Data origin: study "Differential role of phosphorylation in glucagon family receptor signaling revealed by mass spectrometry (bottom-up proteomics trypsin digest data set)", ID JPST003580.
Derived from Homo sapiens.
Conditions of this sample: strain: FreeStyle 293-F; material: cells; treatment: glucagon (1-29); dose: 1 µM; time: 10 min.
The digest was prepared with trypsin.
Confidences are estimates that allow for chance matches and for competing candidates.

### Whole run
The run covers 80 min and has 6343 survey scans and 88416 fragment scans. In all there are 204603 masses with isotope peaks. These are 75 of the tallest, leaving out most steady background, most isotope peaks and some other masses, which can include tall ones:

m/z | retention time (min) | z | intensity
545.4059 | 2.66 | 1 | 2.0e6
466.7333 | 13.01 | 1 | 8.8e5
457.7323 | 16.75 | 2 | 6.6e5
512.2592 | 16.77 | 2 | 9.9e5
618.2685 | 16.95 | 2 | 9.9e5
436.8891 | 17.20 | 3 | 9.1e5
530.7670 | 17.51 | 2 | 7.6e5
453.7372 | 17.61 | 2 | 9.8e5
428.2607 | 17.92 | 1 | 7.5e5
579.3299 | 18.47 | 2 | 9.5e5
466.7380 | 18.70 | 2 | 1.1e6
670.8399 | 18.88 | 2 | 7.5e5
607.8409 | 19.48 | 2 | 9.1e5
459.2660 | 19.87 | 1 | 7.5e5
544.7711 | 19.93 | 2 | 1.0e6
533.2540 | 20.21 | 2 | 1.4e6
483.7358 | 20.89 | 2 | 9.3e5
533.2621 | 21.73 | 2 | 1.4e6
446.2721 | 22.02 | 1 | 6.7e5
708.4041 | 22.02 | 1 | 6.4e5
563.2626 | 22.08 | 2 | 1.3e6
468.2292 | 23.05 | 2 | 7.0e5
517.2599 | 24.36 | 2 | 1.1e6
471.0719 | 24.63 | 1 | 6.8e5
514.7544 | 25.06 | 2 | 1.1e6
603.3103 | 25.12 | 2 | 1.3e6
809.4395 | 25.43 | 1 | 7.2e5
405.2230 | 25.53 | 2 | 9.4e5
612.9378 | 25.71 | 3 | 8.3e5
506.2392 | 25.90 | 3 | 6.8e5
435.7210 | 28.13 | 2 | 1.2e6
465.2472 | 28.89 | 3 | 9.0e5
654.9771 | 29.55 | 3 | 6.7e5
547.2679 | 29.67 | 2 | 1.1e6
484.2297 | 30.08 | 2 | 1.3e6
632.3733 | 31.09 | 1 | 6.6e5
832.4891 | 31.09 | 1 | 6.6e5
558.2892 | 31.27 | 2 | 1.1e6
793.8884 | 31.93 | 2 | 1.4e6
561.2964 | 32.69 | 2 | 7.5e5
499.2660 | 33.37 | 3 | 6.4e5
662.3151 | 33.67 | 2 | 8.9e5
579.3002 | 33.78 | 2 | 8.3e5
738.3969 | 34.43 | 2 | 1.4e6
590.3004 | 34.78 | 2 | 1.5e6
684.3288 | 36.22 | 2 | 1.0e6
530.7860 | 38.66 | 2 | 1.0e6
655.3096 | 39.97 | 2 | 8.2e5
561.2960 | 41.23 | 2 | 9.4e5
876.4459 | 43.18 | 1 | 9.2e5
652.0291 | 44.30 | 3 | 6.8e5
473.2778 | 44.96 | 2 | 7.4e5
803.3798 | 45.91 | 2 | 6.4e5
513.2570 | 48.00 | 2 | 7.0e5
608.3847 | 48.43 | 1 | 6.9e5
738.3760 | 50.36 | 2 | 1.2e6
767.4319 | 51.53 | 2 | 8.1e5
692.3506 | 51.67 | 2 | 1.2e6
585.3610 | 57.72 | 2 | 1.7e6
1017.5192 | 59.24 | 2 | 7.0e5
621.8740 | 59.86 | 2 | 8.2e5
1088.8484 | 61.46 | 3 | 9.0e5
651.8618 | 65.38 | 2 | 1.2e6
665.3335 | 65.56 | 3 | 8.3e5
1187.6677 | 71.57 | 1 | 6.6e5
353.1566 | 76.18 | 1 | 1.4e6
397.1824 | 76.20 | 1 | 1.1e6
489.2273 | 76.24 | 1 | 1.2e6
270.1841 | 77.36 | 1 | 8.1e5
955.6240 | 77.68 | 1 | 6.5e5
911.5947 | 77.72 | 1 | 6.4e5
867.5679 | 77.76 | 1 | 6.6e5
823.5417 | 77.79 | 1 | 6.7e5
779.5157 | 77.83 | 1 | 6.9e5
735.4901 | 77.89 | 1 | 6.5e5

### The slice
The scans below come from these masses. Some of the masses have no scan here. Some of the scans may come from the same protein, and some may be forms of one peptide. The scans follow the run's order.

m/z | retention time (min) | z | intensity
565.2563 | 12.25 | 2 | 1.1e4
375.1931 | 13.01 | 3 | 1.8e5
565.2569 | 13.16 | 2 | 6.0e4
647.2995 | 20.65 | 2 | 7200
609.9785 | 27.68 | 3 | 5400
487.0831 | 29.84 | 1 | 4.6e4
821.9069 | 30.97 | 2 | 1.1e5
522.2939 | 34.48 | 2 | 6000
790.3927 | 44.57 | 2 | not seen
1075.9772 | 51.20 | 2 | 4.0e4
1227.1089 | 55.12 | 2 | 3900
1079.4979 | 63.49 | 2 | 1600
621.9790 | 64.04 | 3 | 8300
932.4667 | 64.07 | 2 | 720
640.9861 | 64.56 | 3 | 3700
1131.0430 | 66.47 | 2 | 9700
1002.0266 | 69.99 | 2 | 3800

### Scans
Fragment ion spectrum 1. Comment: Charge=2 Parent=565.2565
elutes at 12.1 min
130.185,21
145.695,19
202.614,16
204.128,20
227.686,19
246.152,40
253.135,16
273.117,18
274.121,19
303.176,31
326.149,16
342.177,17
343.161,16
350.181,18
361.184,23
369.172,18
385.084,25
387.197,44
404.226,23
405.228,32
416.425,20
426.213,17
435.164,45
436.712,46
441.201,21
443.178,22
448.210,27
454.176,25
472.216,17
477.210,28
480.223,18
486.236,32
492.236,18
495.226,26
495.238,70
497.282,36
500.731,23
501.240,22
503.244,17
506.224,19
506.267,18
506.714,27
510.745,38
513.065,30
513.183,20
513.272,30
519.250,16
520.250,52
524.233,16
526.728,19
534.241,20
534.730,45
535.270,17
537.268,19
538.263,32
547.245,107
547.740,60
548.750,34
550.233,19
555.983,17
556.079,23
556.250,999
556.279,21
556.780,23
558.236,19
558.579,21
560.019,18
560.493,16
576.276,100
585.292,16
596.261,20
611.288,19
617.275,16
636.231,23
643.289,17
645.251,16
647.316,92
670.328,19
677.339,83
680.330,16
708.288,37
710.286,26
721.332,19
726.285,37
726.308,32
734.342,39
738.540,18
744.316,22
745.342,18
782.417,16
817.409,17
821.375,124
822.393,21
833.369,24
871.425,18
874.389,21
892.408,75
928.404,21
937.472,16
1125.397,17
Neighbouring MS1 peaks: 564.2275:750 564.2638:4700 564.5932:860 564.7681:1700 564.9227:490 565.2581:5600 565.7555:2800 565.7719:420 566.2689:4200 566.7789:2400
Call: EEH[+57.0215]LC[+57.0215]TQR
Chance of being right: 45%
Protein: Isoform 2 of Tropomyosin alpha-3 chain (TPM3, P06753-2), if the peptide is right
Assignments: 274.121 is y4-NH3^2+; 303.176 is y2; 387.197 is y3-NH3; 404.226 is y3; 435.164 is b3-H2O; 500.731 is y7^2+; 556.250 is p-H2O^2+; 677.339 is y5; 708.288 is b5-H2O; 726.285 is b5; 871.425 is y6

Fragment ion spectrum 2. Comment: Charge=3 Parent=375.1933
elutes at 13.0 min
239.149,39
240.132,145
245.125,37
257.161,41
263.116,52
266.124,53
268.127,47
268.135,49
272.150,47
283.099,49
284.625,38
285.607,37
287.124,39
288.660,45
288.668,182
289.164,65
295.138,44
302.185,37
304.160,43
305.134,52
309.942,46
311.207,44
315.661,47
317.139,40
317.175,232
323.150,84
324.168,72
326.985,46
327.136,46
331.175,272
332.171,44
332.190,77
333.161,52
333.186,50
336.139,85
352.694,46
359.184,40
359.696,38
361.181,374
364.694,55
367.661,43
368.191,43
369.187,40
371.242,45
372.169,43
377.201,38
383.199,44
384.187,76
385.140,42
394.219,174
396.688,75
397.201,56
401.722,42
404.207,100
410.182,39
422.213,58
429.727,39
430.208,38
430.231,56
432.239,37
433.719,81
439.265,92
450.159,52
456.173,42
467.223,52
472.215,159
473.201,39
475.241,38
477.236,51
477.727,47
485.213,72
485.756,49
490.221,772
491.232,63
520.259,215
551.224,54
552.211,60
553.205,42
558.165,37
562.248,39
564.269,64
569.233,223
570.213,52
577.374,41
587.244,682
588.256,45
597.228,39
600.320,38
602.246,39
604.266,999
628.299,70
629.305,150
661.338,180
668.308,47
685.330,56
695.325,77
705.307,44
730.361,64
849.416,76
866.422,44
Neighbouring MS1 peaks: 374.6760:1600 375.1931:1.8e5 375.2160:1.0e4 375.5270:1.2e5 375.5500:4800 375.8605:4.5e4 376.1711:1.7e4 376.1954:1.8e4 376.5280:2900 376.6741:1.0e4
Call: no peptide assigned

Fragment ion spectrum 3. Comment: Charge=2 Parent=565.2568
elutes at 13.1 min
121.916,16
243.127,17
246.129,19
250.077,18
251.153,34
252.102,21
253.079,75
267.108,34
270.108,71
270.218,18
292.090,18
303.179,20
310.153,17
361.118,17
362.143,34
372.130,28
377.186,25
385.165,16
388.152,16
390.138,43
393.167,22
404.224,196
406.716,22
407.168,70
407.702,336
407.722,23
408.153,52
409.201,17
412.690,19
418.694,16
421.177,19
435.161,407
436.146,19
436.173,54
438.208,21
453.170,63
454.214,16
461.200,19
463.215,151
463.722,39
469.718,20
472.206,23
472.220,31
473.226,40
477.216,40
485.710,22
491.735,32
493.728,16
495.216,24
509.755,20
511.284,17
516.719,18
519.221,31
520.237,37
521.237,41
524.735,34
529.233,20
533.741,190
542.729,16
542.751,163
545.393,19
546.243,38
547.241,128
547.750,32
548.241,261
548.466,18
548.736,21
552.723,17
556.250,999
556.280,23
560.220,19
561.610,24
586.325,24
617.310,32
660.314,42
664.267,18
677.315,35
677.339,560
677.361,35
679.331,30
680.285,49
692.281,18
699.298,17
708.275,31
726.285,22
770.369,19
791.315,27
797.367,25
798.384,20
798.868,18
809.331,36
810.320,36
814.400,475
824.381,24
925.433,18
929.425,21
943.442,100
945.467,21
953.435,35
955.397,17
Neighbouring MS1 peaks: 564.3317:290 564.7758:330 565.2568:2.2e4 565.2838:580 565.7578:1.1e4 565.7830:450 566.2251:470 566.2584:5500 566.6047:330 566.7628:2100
Call: [+57.0215]-EEHLC[+57.0215]TQR
Chance of being right: 80%
Runners-up: E[+57.0215]EHLC[+57.0215]TQR [10%]
Positional isomers that this scan does not fully resolve.
Protein: Isoform 2 of Tropomyosin alpha-3 chain (TPM3, P06753-2)
Assignments (first sequence): 267.108 is int EH; 303.179 is y2; 404.224 is y3; 407.702 is y6^2+; 435.161 is b3-H2O; 453.170 is b3; 463.215 is y7-H2O^2+; 472.220 is y7^2+; 546.243 is y4-H2O; 548.241 is b4-H2O; 556.250 is p-H2O^2+; 660.314 is y5-NH3; 677.339 is y5; 708.275 is b5-H2O; 726.285 is b5; 797.367 is y6-NH3; 809.331 is b6-H2O; 814.400 is y6; 925.433 is y7-H2O; 943.442 is y7; 955.397 is b7

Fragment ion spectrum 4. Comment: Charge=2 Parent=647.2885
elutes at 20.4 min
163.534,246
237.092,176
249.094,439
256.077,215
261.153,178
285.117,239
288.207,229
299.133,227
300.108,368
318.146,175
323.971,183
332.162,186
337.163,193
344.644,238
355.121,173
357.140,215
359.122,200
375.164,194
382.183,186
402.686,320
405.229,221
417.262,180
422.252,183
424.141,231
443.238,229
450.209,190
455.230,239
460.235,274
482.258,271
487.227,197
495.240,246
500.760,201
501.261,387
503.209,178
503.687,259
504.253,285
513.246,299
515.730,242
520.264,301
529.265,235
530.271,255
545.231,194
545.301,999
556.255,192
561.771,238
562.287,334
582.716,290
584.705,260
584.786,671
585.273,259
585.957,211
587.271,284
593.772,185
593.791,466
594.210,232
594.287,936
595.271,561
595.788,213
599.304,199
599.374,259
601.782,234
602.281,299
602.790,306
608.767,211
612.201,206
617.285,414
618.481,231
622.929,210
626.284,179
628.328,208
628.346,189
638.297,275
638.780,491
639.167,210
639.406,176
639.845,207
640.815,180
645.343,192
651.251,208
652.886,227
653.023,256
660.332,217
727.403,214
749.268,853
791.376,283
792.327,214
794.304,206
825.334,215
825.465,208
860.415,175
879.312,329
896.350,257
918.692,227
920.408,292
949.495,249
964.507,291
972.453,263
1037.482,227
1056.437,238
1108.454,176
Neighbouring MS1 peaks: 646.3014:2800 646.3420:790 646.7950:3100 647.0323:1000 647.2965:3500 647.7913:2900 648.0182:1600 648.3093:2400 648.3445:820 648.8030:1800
Call: [+57.0215]-C[+57.0215]REMDEQIR
Chance of being right: 35%
Protein: Isoform 2 of Tropomyosin alpha-3 chain (TPM3, P06753-2) (or a close relative), if the peptide is right
Assignments: 288.207 is y2; 357.140 is b2-NH3; 503.209 is b3; 503.687 is b7^2+; 545.301 is y4; 638.780 is p-NH3^2+; 660.332 is y5; 749.268 is b5; 791.376 is y6; 920.408 is y7

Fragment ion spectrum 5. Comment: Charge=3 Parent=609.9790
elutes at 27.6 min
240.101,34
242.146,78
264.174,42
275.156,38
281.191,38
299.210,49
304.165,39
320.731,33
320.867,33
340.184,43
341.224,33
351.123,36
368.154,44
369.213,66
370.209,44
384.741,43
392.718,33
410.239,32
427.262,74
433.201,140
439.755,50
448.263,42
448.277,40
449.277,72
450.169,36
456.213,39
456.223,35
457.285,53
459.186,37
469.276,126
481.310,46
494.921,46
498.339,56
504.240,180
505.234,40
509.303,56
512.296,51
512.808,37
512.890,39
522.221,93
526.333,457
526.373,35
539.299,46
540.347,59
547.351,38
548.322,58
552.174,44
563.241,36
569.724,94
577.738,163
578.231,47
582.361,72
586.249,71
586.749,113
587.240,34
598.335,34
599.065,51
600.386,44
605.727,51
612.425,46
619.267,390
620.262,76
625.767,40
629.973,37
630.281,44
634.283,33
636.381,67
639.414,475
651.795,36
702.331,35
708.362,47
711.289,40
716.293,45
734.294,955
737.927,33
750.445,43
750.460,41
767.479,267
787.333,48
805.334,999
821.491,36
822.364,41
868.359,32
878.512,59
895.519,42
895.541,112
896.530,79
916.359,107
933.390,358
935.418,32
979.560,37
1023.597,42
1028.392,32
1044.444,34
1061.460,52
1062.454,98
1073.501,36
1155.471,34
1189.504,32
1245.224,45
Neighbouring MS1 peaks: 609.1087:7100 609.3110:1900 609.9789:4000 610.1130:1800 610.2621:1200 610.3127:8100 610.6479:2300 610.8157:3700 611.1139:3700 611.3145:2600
Call: [+57.0215]-KIQVLQQQADDAEER
Chance of being right: 60%
Runners-up: K[+57.0215]IQVLQQQADDAEER [5%]
Positional isomers that this scan does not fully resolve.
Protein: Isoform 2 of Tropomyosin alpha-3 chain (TPM3, P06753-2) (or a close relative), if the peptide is right
Assignments (first sequence): 299.210 is b2; 304.165 is y2; 370.209 is int LQQ; 410.239 is b3-NH3; 427.262 is b3; 433.201 is y3; 439.755 is b7-NH3^2+; 448.277 is b7^2+; 469.276 is int QVLQ; 498.339 is a4; 504.240 is y4; 509.303 is b4-NH3; 512.296 is b8^2+; 522.221 is y9-H2O^2+; 526.333 is b4; 539.299 is b9-NH3^2+; 586.249 is y10-H2O^2+; 586.749 is y10-NH3^2+; 619.267 is y5; 639.414 is b5; 651.795 is y11^2+; 716.293 is y6-H2O; 734.294 is y6; 750.445 is b6-NH3; 767.479 is b6; 787.333 is y7-H2O; 805.334 is y7; 878.512 is b7-NH3; 895.541 is b7; 916.359 is y8-NH3; 933.390 is y8; 1023.597 is b8; 1044.444 is y9-NH3; 1061.460 is y9; 1189.504 is y10

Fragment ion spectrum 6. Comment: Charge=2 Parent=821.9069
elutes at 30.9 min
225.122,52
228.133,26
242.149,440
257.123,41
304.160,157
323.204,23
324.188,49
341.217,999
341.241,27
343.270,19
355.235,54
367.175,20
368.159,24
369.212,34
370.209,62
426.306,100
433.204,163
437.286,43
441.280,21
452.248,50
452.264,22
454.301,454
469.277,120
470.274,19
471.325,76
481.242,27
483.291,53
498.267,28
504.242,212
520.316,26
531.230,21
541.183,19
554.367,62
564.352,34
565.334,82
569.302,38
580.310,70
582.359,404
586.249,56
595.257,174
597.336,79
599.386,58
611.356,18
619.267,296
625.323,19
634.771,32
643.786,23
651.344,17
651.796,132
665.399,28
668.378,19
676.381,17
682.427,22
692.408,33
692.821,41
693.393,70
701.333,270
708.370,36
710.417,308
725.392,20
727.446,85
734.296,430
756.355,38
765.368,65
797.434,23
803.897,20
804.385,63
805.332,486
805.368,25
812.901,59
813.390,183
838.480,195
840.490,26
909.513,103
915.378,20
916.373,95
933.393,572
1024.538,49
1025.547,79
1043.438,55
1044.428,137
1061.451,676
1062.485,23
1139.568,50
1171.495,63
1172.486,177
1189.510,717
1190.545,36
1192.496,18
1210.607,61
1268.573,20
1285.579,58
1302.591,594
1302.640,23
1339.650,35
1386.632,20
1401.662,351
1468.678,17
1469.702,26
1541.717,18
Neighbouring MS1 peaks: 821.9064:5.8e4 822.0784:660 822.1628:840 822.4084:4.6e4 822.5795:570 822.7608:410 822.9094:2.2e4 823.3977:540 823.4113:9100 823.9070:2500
Call: IQVLQQQADDAEER
Chance of being right: 99%
Protein: Isoform 2 of Tropomyosin alpha-3 chain (TPM3, P06753-2) (or a close relative)
Assignments: 225.122 is b2-NH3; 228.133 is int QV; 242.149 is b2; 257.123 is int QQ; 304.160 is y2; 323.204 is b3-H2O; 324.188 is b3-NH3; 341.217 is b3; 370.209 is int LQQ; 426.306 is a4; 433.204 is y3; 454.301 is b4; 469.277 is int QVLQ; 498.267 is int LQQQ; 504.242 is y4; 531.230 is y9^2+; 554.367 is a5; 564.352 is b5-H2O; 565.334 is b5-NH3; 582.359 is b5; 586.249 is y10-H2O^2+; 595.257 is y10^2+; 619.267 is y5; 651.796 is y11^2+; 682.427 is a6; 692.408 is b6-H2O; 692.821 is y12-NH3^2+; 693.393 is b6-NH3; 701.333 is y12^2+; 710.417 is b6; 734.296 is y6; 756.355 is y13-H2O^2+; 765.368 is y13^2+; 805.332 is y7; 812.901 is p-H2O^2+; 813.390 is p-NH3^2+; 838.480 is b7; 909.513 is b8; 915.378 is y8-H2O; 916.373 is y8-NH3; 933.393 is y8; 1024.538 is b9; 1043.438 is y9-H2O; 1044.428 is y9-NH3; 1061.451 is y9; 1139.568 is b10; 1171.495 is y10-H2O; 1172.486 is y10-NH3; 1189.510 is y10; 1210.607 is b11; 1285.579 is y11-NH3; 1302.591 is y11; 1339.650 is b12; 1401.662 is y12; 1468.678 is b13

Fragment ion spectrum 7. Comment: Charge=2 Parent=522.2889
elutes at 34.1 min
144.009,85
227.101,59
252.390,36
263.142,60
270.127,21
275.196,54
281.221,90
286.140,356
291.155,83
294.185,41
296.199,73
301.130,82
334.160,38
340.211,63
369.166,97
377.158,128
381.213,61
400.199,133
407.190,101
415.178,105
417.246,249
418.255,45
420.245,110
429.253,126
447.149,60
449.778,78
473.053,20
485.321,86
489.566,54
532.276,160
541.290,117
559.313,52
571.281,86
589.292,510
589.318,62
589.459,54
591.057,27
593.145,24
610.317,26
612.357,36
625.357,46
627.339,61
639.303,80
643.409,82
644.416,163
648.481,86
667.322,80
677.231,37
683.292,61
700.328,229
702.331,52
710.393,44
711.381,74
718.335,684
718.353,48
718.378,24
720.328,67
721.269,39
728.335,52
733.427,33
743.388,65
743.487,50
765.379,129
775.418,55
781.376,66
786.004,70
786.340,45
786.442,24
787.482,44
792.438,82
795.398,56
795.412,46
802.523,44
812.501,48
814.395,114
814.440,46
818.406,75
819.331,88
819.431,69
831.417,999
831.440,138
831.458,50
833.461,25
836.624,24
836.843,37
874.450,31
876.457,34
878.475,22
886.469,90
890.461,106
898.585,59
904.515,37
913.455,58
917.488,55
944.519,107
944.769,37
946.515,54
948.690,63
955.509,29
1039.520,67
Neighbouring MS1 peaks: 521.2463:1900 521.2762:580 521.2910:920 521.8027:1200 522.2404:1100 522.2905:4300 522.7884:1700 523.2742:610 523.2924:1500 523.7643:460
Call: VIIEGDLER
Chance of being right: 99%
Protein: Isoform 2 of Tropomyosin alpha-3 chain (TPM3, P06753-2) (or a close relative)
Assignments: 286.140 is y5-H2O^2+; 417.246 is y3; 532.276 is y4; 571.281 is y5-H2O; 589.292 is y5; 627.339 is b6; 700.328 is y6-H2O; 718.335 is y6; 814.395 is y7-NH3; 831.417 is y7; 944.519 is y8

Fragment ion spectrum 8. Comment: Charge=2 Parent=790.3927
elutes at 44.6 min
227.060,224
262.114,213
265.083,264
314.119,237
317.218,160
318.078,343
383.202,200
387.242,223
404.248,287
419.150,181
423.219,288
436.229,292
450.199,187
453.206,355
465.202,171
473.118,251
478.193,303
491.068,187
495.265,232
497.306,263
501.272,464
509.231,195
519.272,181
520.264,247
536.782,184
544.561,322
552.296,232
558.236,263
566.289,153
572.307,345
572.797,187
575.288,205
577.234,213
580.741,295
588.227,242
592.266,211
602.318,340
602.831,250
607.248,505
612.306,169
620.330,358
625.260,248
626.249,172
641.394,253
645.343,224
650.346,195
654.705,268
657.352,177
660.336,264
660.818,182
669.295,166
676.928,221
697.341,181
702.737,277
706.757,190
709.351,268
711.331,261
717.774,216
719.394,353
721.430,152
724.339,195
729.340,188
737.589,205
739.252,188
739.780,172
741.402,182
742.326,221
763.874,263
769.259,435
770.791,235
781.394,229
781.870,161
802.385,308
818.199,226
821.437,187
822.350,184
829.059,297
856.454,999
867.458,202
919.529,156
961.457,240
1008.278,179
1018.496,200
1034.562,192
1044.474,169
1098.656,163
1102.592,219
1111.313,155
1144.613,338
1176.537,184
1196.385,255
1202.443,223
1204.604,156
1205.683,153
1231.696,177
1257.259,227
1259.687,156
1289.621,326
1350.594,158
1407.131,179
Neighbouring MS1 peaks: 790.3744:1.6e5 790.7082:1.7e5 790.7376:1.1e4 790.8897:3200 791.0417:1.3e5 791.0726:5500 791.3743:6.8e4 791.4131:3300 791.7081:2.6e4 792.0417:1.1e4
Call: FNDTFVHVTDLSGK
Chance of being right: 99%
Protein: Small ribosomal subunit protein uS11 (RPS14, P62263)
Assignments: 262.114 is b2; 404.248 is y4; 450.199 is a4; 453.206 is int HVTD; 478.193 is b4; 501.272 is y5-H2O; 519.272 is y5; 602.318 is y11^2+; 607.248 is b5-H2O; 620.330 is y6; 625.260 is b5; 719.394 is y7; 724.339 is b6; 781.394 is p-H2O^2+; 781.870 is p-NH3^2+; 856.454 is y8; 1044.474 is b9-NH3; 1102.592 is y10; 1176.537 is b10; 1289.621 is b11

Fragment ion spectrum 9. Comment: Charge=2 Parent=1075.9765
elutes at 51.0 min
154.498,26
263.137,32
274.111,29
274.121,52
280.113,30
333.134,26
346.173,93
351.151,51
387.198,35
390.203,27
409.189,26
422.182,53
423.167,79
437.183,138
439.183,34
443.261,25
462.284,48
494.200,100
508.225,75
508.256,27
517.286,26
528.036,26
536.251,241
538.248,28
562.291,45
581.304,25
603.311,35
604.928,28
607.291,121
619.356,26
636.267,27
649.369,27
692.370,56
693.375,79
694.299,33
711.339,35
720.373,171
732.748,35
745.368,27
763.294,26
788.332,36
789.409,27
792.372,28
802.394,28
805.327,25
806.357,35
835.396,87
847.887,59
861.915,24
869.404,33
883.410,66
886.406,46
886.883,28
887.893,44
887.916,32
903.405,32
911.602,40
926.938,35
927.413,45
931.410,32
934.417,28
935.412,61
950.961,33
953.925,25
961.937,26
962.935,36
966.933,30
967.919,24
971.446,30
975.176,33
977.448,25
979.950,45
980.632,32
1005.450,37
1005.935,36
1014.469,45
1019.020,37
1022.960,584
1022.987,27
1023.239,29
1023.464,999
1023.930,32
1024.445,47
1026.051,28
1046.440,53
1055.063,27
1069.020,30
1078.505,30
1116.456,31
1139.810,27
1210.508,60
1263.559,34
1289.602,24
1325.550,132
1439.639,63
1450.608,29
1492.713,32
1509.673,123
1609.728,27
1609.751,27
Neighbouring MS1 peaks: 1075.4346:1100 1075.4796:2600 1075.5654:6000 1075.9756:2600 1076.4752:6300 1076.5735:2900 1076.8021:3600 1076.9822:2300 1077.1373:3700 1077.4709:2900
Call: LC[+57.0215]YVALDFEQEMAMVASSS
Chance of being right: 90%
Protein: POTE ankyrin domain family member J (POTEJ, P0CG39)
Assignments: 274.121 is b2; 280.113 is y3; 333.134 is y4-H2O; 351.151 is y4; 409.189 is a3; 437.183 is b3; 508.256 is a4; 536.251 is b4; 607.291 is b5; 720.373 is b6; 835.396 is b7

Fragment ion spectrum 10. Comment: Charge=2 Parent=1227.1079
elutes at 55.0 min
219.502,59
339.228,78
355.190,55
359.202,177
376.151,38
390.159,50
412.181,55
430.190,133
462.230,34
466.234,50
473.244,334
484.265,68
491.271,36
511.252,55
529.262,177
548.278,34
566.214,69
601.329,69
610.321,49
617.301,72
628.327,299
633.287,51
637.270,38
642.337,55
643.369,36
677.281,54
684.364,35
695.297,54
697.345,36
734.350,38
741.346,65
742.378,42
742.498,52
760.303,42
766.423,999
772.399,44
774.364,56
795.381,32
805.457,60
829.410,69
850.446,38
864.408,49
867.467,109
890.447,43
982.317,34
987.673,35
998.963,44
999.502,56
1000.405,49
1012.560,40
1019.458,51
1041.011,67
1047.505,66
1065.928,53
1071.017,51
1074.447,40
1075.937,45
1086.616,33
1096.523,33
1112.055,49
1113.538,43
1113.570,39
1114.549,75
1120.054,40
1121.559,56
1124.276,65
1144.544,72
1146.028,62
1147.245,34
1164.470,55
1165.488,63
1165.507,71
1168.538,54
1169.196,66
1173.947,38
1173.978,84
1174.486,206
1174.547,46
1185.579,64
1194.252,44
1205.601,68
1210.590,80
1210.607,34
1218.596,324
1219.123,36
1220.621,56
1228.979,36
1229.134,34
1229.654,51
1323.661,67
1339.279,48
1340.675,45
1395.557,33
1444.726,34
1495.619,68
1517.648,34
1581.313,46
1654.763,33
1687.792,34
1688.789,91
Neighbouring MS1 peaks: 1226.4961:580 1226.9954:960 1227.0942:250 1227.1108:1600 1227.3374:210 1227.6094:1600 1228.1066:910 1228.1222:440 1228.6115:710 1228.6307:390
Call: VDQSVVNSGNLLNDMTPPVNPSR
Chance of being right: 99%
Protein: Calnexin (CANX, P27824)
Assignments: 359.202 is y3; 412.181 is b4-H2O; 430.190 is b4; 473.244 is y4; 511.252 is b5-H2O; 529.262 is b5; 610.321 is b6-H2O; 628.327 is b6; 742.378 is b7; 766.423 is y7; 829.410 is b8; 850.446 is y8-NH3; 867.467 is y8; 1047.505 is y20-NH3^2+; 1096.523 is b11-NH3; 1113.538 is b11; 1120.054 is y21^2+; 1218.596 is p-NH3^2+; 1323.661 is b13-NH3; 1340.675 is b13; 1687.792 is b16

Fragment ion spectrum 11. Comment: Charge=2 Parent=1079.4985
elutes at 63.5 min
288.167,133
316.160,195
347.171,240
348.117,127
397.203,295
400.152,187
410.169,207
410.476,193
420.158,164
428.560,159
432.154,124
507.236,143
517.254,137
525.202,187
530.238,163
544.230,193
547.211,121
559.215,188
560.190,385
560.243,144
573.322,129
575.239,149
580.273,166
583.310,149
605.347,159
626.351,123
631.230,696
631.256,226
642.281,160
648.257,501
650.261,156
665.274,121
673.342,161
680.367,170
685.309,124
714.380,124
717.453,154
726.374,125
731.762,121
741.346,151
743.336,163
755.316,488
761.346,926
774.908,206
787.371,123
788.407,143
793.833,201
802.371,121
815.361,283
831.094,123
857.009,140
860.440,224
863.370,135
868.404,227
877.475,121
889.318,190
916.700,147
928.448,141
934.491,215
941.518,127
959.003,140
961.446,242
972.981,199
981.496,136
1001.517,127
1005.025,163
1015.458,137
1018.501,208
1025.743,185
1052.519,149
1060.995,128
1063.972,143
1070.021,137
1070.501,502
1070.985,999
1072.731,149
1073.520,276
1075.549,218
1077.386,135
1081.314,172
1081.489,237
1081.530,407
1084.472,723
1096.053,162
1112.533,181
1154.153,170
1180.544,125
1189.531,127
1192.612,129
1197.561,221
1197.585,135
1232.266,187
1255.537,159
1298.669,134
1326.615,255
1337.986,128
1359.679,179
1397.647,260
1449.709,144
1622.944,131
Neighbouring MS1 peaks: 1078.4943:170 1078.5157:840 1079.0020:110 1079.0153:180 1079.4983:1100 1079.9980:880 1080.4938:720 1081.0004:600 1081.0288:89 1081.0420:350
Call: QAFDDAIAELDTLNEDSYK
Chance of being right: 99%
Protein: 14-3-3 protein eta (YWHAH, Q04917)
Assignments: 347.171 is b3; 397.203 is y3; 559.215 is b5-H2O; 560.190 is b5-NH3; 631.230 is b6-NH3; 648.257 is b6; 743.336 is b7-H2O; 755.316 is y6; 761.346 is b7; 815.361 is b8-NH3; 868.404 is y7; 1015.458 is y18^2+; 1070.501 is p-H2O^2+; 1070.985 is p-NH3^2+; 1084.472 is y9; 1180.544 is y10-NH3; 1189.531 is b11; 1197.561 is y10; 1326.615 is y11; 1397.647 is y12

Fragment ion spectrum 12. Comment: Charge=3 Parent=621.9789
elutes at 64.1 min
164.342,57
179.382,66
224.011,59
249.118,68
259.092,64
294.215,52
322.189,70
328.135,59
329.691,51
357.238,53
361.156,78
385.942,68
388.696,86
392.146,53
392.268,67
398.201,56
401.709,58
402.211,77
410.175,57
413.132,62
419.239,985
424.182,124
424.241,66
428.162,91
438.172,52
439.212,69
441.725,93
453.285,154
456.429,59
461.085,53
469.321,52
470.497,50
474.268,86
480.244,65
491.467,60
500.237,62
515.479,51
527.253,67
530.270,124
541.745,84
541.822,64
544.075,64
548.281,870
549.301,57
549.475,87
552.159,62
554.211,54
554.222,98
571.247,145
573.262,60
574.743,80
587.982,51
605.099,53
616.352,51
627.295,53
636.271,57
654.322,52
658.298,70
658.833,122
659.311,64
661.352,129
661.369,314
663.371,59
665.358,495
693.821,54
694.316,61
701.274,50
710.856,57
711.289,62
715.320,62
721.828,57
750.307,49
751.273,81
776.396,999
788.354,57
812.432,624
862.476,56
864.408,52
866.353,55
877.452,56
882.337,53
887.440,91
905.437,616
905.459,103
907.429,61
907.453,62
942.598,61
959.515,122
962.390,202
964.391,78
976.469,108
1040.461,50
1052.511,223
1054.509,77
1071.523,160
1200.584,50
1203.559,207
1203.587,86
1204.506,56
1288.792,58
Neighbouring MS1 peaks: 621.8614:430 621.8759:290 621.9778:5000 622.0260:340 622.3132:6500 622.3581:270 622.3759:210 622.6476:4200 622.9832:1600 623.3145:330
Call: KIPNPDFFEDLEPFR
Chance of being right: 99%
Protein: Calnexin (CANX, P27824)
Assignments: 322.189 is y2; 388.696 is y6^2+; 392.146 is int FED; 398.201 is b7-NH3^2+; 402.211 is y3-NH3; 410.175 is int DFF; 419.239 is y3; 424.182 is int PNPD; 453.285 is b4; 480.244 is b8^2+; 530.270 is y4-H2O; 548.281 is y4; 636.271 is int PDFFE; 658.833 is b11^2+; 661.369 is y5; 665.358 is b6; 776.396 is y6; 812.432 is b7; 887.440 is y7-H2O; 905.437 is y7; 959.515 is b8; 1052.511 is y8; 1071.523 is b9-NH3; 1203.559 is b10

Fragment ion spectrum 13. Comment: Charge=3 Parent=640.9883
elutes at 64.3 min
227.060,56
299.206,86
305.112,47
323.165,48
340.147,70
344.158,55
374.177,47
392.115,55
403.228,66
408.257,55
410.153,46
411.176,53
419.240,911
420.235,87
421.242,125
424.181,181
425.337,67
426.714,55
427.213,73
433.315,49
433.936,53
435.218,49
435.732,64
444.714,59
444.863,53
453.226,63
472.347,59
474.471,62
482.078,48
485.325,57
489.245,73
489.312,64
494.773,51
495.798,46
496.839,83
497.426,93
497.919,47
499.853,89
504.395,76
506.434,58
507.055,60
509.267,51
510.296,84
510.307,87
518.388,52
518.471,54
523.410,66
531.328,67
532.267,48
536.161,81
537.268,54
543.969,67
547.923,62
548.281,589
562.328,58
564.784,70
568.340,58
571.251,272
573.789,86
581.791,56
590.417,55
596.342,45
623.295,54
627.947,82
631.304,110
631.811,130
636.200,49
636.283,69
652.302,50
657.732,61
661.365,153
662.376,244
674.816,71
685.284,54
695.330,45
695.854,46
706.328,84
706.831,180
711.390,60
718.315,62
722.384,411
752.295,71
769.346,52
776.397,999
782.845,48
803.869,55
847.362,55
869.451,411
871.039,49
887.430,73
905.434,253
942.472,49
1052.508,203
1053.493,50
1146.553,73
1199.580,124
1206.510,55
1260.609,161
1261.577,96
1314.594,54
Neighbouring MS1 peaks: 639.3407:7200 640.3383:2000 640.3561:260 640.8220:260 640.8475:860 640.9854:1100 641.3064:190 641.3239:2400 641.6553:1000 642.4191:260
Call: [+57.0215]-KIPNPDFFEDLEPFR
Chance of being right: 45%
Runners-up: K[+57.0215]IPNPDFFEDLEPFR [10%]
Positional isomers that this scan does not fully resolve.
Protein: Calnexin (CANX, P27824), if the peptide is right
Assignments (first sequence): 299.206 is b2; 419.240 is y3; 424.181 is int PNPD; 426.714 is b7-NH3^2+; 444.714 is y7-NH3^2+; 453.226 is y7^2+; 510.307 is b4; 548.281 is y4; 571.251 is int PNPDF; 661.365 is y5; 706.328 is y11^2+; 718.315 is int PNPDFF; 722.384 is b6; 776.397 is y6; 869.451 is b7; 887.430 is y7-H2O; 905.434 is y7; 1052.508 is y8; 1199.580 is y9; 1260.609 is b10; 1314.594 is y10

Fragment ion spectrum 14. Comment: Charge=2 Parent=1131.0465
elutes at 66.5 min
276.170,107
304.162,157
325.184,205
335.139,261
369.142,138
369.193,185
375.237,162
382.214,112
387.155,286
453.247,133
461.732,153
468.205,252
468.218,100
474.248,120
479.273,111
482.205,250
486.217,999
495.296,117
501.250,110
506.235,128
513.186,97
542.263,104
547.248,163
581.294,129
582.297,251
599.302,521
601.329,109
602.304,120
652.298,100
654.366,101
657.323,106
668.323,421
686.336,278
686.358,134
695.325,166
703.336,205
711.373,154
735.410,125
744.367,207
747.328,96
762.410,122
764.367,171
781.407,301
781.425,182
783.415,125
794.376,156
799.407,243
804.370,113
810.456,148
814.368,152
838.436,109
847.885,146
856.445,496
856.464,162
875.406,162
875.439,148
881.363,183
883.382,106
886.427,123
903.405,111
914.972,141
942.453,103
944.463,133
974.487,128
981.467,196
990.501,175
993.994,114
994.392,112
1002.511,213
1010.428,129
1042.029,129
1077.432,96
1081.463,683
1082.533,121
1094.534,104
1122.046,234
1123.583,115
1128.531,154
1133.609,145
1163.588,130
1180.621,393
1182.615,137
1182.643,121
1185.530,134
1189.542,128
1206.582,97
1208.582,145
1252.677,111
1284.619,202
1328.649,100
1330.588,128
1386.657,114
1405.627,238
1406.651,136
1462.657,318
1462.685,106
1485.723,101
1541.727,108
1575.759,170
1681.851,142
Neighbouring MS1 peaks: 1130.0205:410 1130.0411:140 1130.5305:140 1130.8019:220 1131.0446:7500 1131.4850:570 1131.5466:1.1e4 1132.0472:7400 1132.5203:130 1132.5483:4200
Call: EEQVISLGPQVAEGENVFGVC[+57.0215]
Chance of being right: 99%
Protein: Small ribosomal subunit protein uS11 (RPS14, P62263)
Assignments: 325.184 is int PQV; 335.139 is y3; 369.142 is b3-H2O; 387.155 is b3; 468.205 is b4-H2O; 482.205 is y4; 486.217 is b4; 581.294 is b5-H2O; 599.302 is b5; 668.323 is b6-H2O; 686.336 is b6; 695.325 is y6; 781.407 is b7-H2O; 799.407 is b7; 838.436 is b8-H2O; 856.445 is b8; 1010.428 is y9; 1081.463 is y10; 1122.046 is p-H2O^2+; 1163.588 is b11-NH3; 1180.621 is b11; 1405.627 is y13; 1462.657 is y14; 1575.759 is y15

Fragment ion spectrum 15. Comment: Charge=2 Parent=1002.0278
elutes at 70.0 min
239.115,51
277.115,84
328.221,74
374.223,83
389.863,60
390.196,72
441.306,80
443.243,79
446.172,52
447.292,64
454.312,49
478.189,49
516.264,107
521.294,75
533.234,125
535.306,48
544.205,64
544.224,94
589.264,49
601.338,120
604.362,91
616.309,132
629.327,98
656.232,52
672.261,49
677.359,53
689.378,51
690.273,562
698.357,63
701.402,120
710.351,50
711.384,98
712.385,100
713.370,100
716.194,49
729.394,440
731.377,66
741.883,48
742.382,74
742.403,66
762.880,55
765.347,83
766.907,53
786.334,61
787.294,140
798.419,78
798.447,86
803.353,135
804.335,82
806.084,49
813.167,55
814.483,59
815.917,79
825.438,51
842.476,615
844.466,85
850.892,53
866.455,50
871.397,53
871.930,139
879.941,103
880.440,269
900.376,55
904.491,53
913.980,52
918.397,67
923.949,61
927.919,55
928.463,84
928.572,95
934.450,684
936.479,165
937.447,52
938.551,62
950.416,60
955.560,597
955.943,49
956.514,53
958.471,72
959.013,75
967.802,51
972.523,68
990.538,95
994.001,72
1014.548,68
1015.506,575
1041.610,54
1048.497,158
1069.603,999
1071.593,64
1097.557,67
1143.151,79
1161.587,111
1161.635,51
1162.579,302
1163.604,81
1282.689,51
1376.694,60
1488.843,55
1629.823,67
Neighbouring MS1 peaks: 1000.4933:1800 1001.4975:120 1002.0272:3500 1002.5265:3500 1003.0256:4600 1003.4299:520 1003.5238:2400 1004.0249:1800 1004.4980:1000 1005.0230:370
Call: THLYTLILNPDNSFEIL
Chance of being right: 99%
Protein: Calnexin (CANX, P27824)
Assignments: 239.115 is b2; 328.221 is int TLI; 374.223 is y3; 441.306 is int TLIL; 478.189 is int NSFE; 521.294 is y4; 535.306 is b9^2+; 616.309 is b5; 690.273 is int PDNSFE; 698.357 is b12^2+; 701.402 is a6; 711.384 is b6-H2O; 729.394 is b6; 741.883 is b13^2+; 742.382 is b13^2+ 13C; 814.483 is a7; 842.476 is b7; 879.941 is b15^2+; 934.450 is y8; 936.479 is b16^2+; 955.560 is b8; 1041.610 is a9; 1048.497 is y9; 1069.603 is b9; 1161.587 is y10; 1629.823 is b14

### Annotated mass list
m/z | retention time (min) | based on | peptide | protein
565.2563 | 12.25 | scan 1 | EEH[+57.0215]LC[+57.0215]TQR (only a guess) | TPM3, if the peptide is right
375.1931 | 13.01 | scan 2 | no label | -
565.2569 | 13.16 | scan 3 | [+57.0215]-EEHLC[+57.0215]TQR (site uncertain) | TPM3
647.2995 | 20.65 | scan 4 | [+57.0215]-C[+57.0215]REMDEQIR (only a guess) | TPM3 (or a close relative), if the peptide is right
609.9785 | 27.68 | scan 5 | [+57.0215]-KIQVLQQQADDAEER (uncertain) | TPM3 (or a close relative), if the peptide is right
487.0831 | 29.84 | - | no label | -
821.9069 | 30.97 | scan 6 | IQVLQQQADDAEER | TPM3 (or a close relative)
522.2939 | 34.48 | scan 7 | VIIEGDLER | TPM3 (or a close relative)
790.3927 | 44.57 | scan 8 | FNDTFVHVTDLSGK | RPS14
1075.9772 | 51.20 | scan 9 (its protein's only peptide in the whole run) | LC[+57.0215]YVALDFEQEMAMVASSS | POTEJ (rests on one peptide)
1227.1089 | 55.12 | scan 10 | VDQSVVNSGNLLNDMTPPVNPSR | CANX
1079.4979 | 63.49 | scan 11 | QAFDDAIAELDTLNEDSYK | YWHAH
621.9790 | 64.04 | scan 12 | KIPNPDFFEDLEPFR | CANX
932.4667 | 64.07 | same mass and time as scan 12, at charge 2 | KIPNPDFFEDLEPFR | CANX
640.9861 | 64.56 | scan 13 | [+57.0215]-KIPNPDFFEDLEPFR (only a guess) | CANX, if the peptide is right
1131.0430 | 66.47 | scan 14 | EEQVISLGPQVAEGENVFGVC[+57.0215] | RPS14
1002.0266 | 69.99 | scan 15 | THLYTLILNPDNSFEIL | CANX

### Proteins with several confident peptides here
- Scans 3, 6 and 7: 3 peptides of Isoform 2 of Tropomyosin alpha-3 chain (TPM3, P06753-2). These scans cover residues 14-27, 134-142 and 229-236 of its 248 residues. 2 of the peptides could also come from a close relative. Scans 1, 4 and 5 may belong here too.
- Scans 8 and 14: 2 peptides of Small ribosomal subunit protein uS11 (RPS14, P62263). These scans cover residues 11-31 and 37-50 of its 151 residues.
- Scans 10, 12 and 15: 3 peptides of Calnexin (CANX, P27824). These scans cover residues 235-274 and 401-415 of its 592 residues. Scan 13 may belong here too.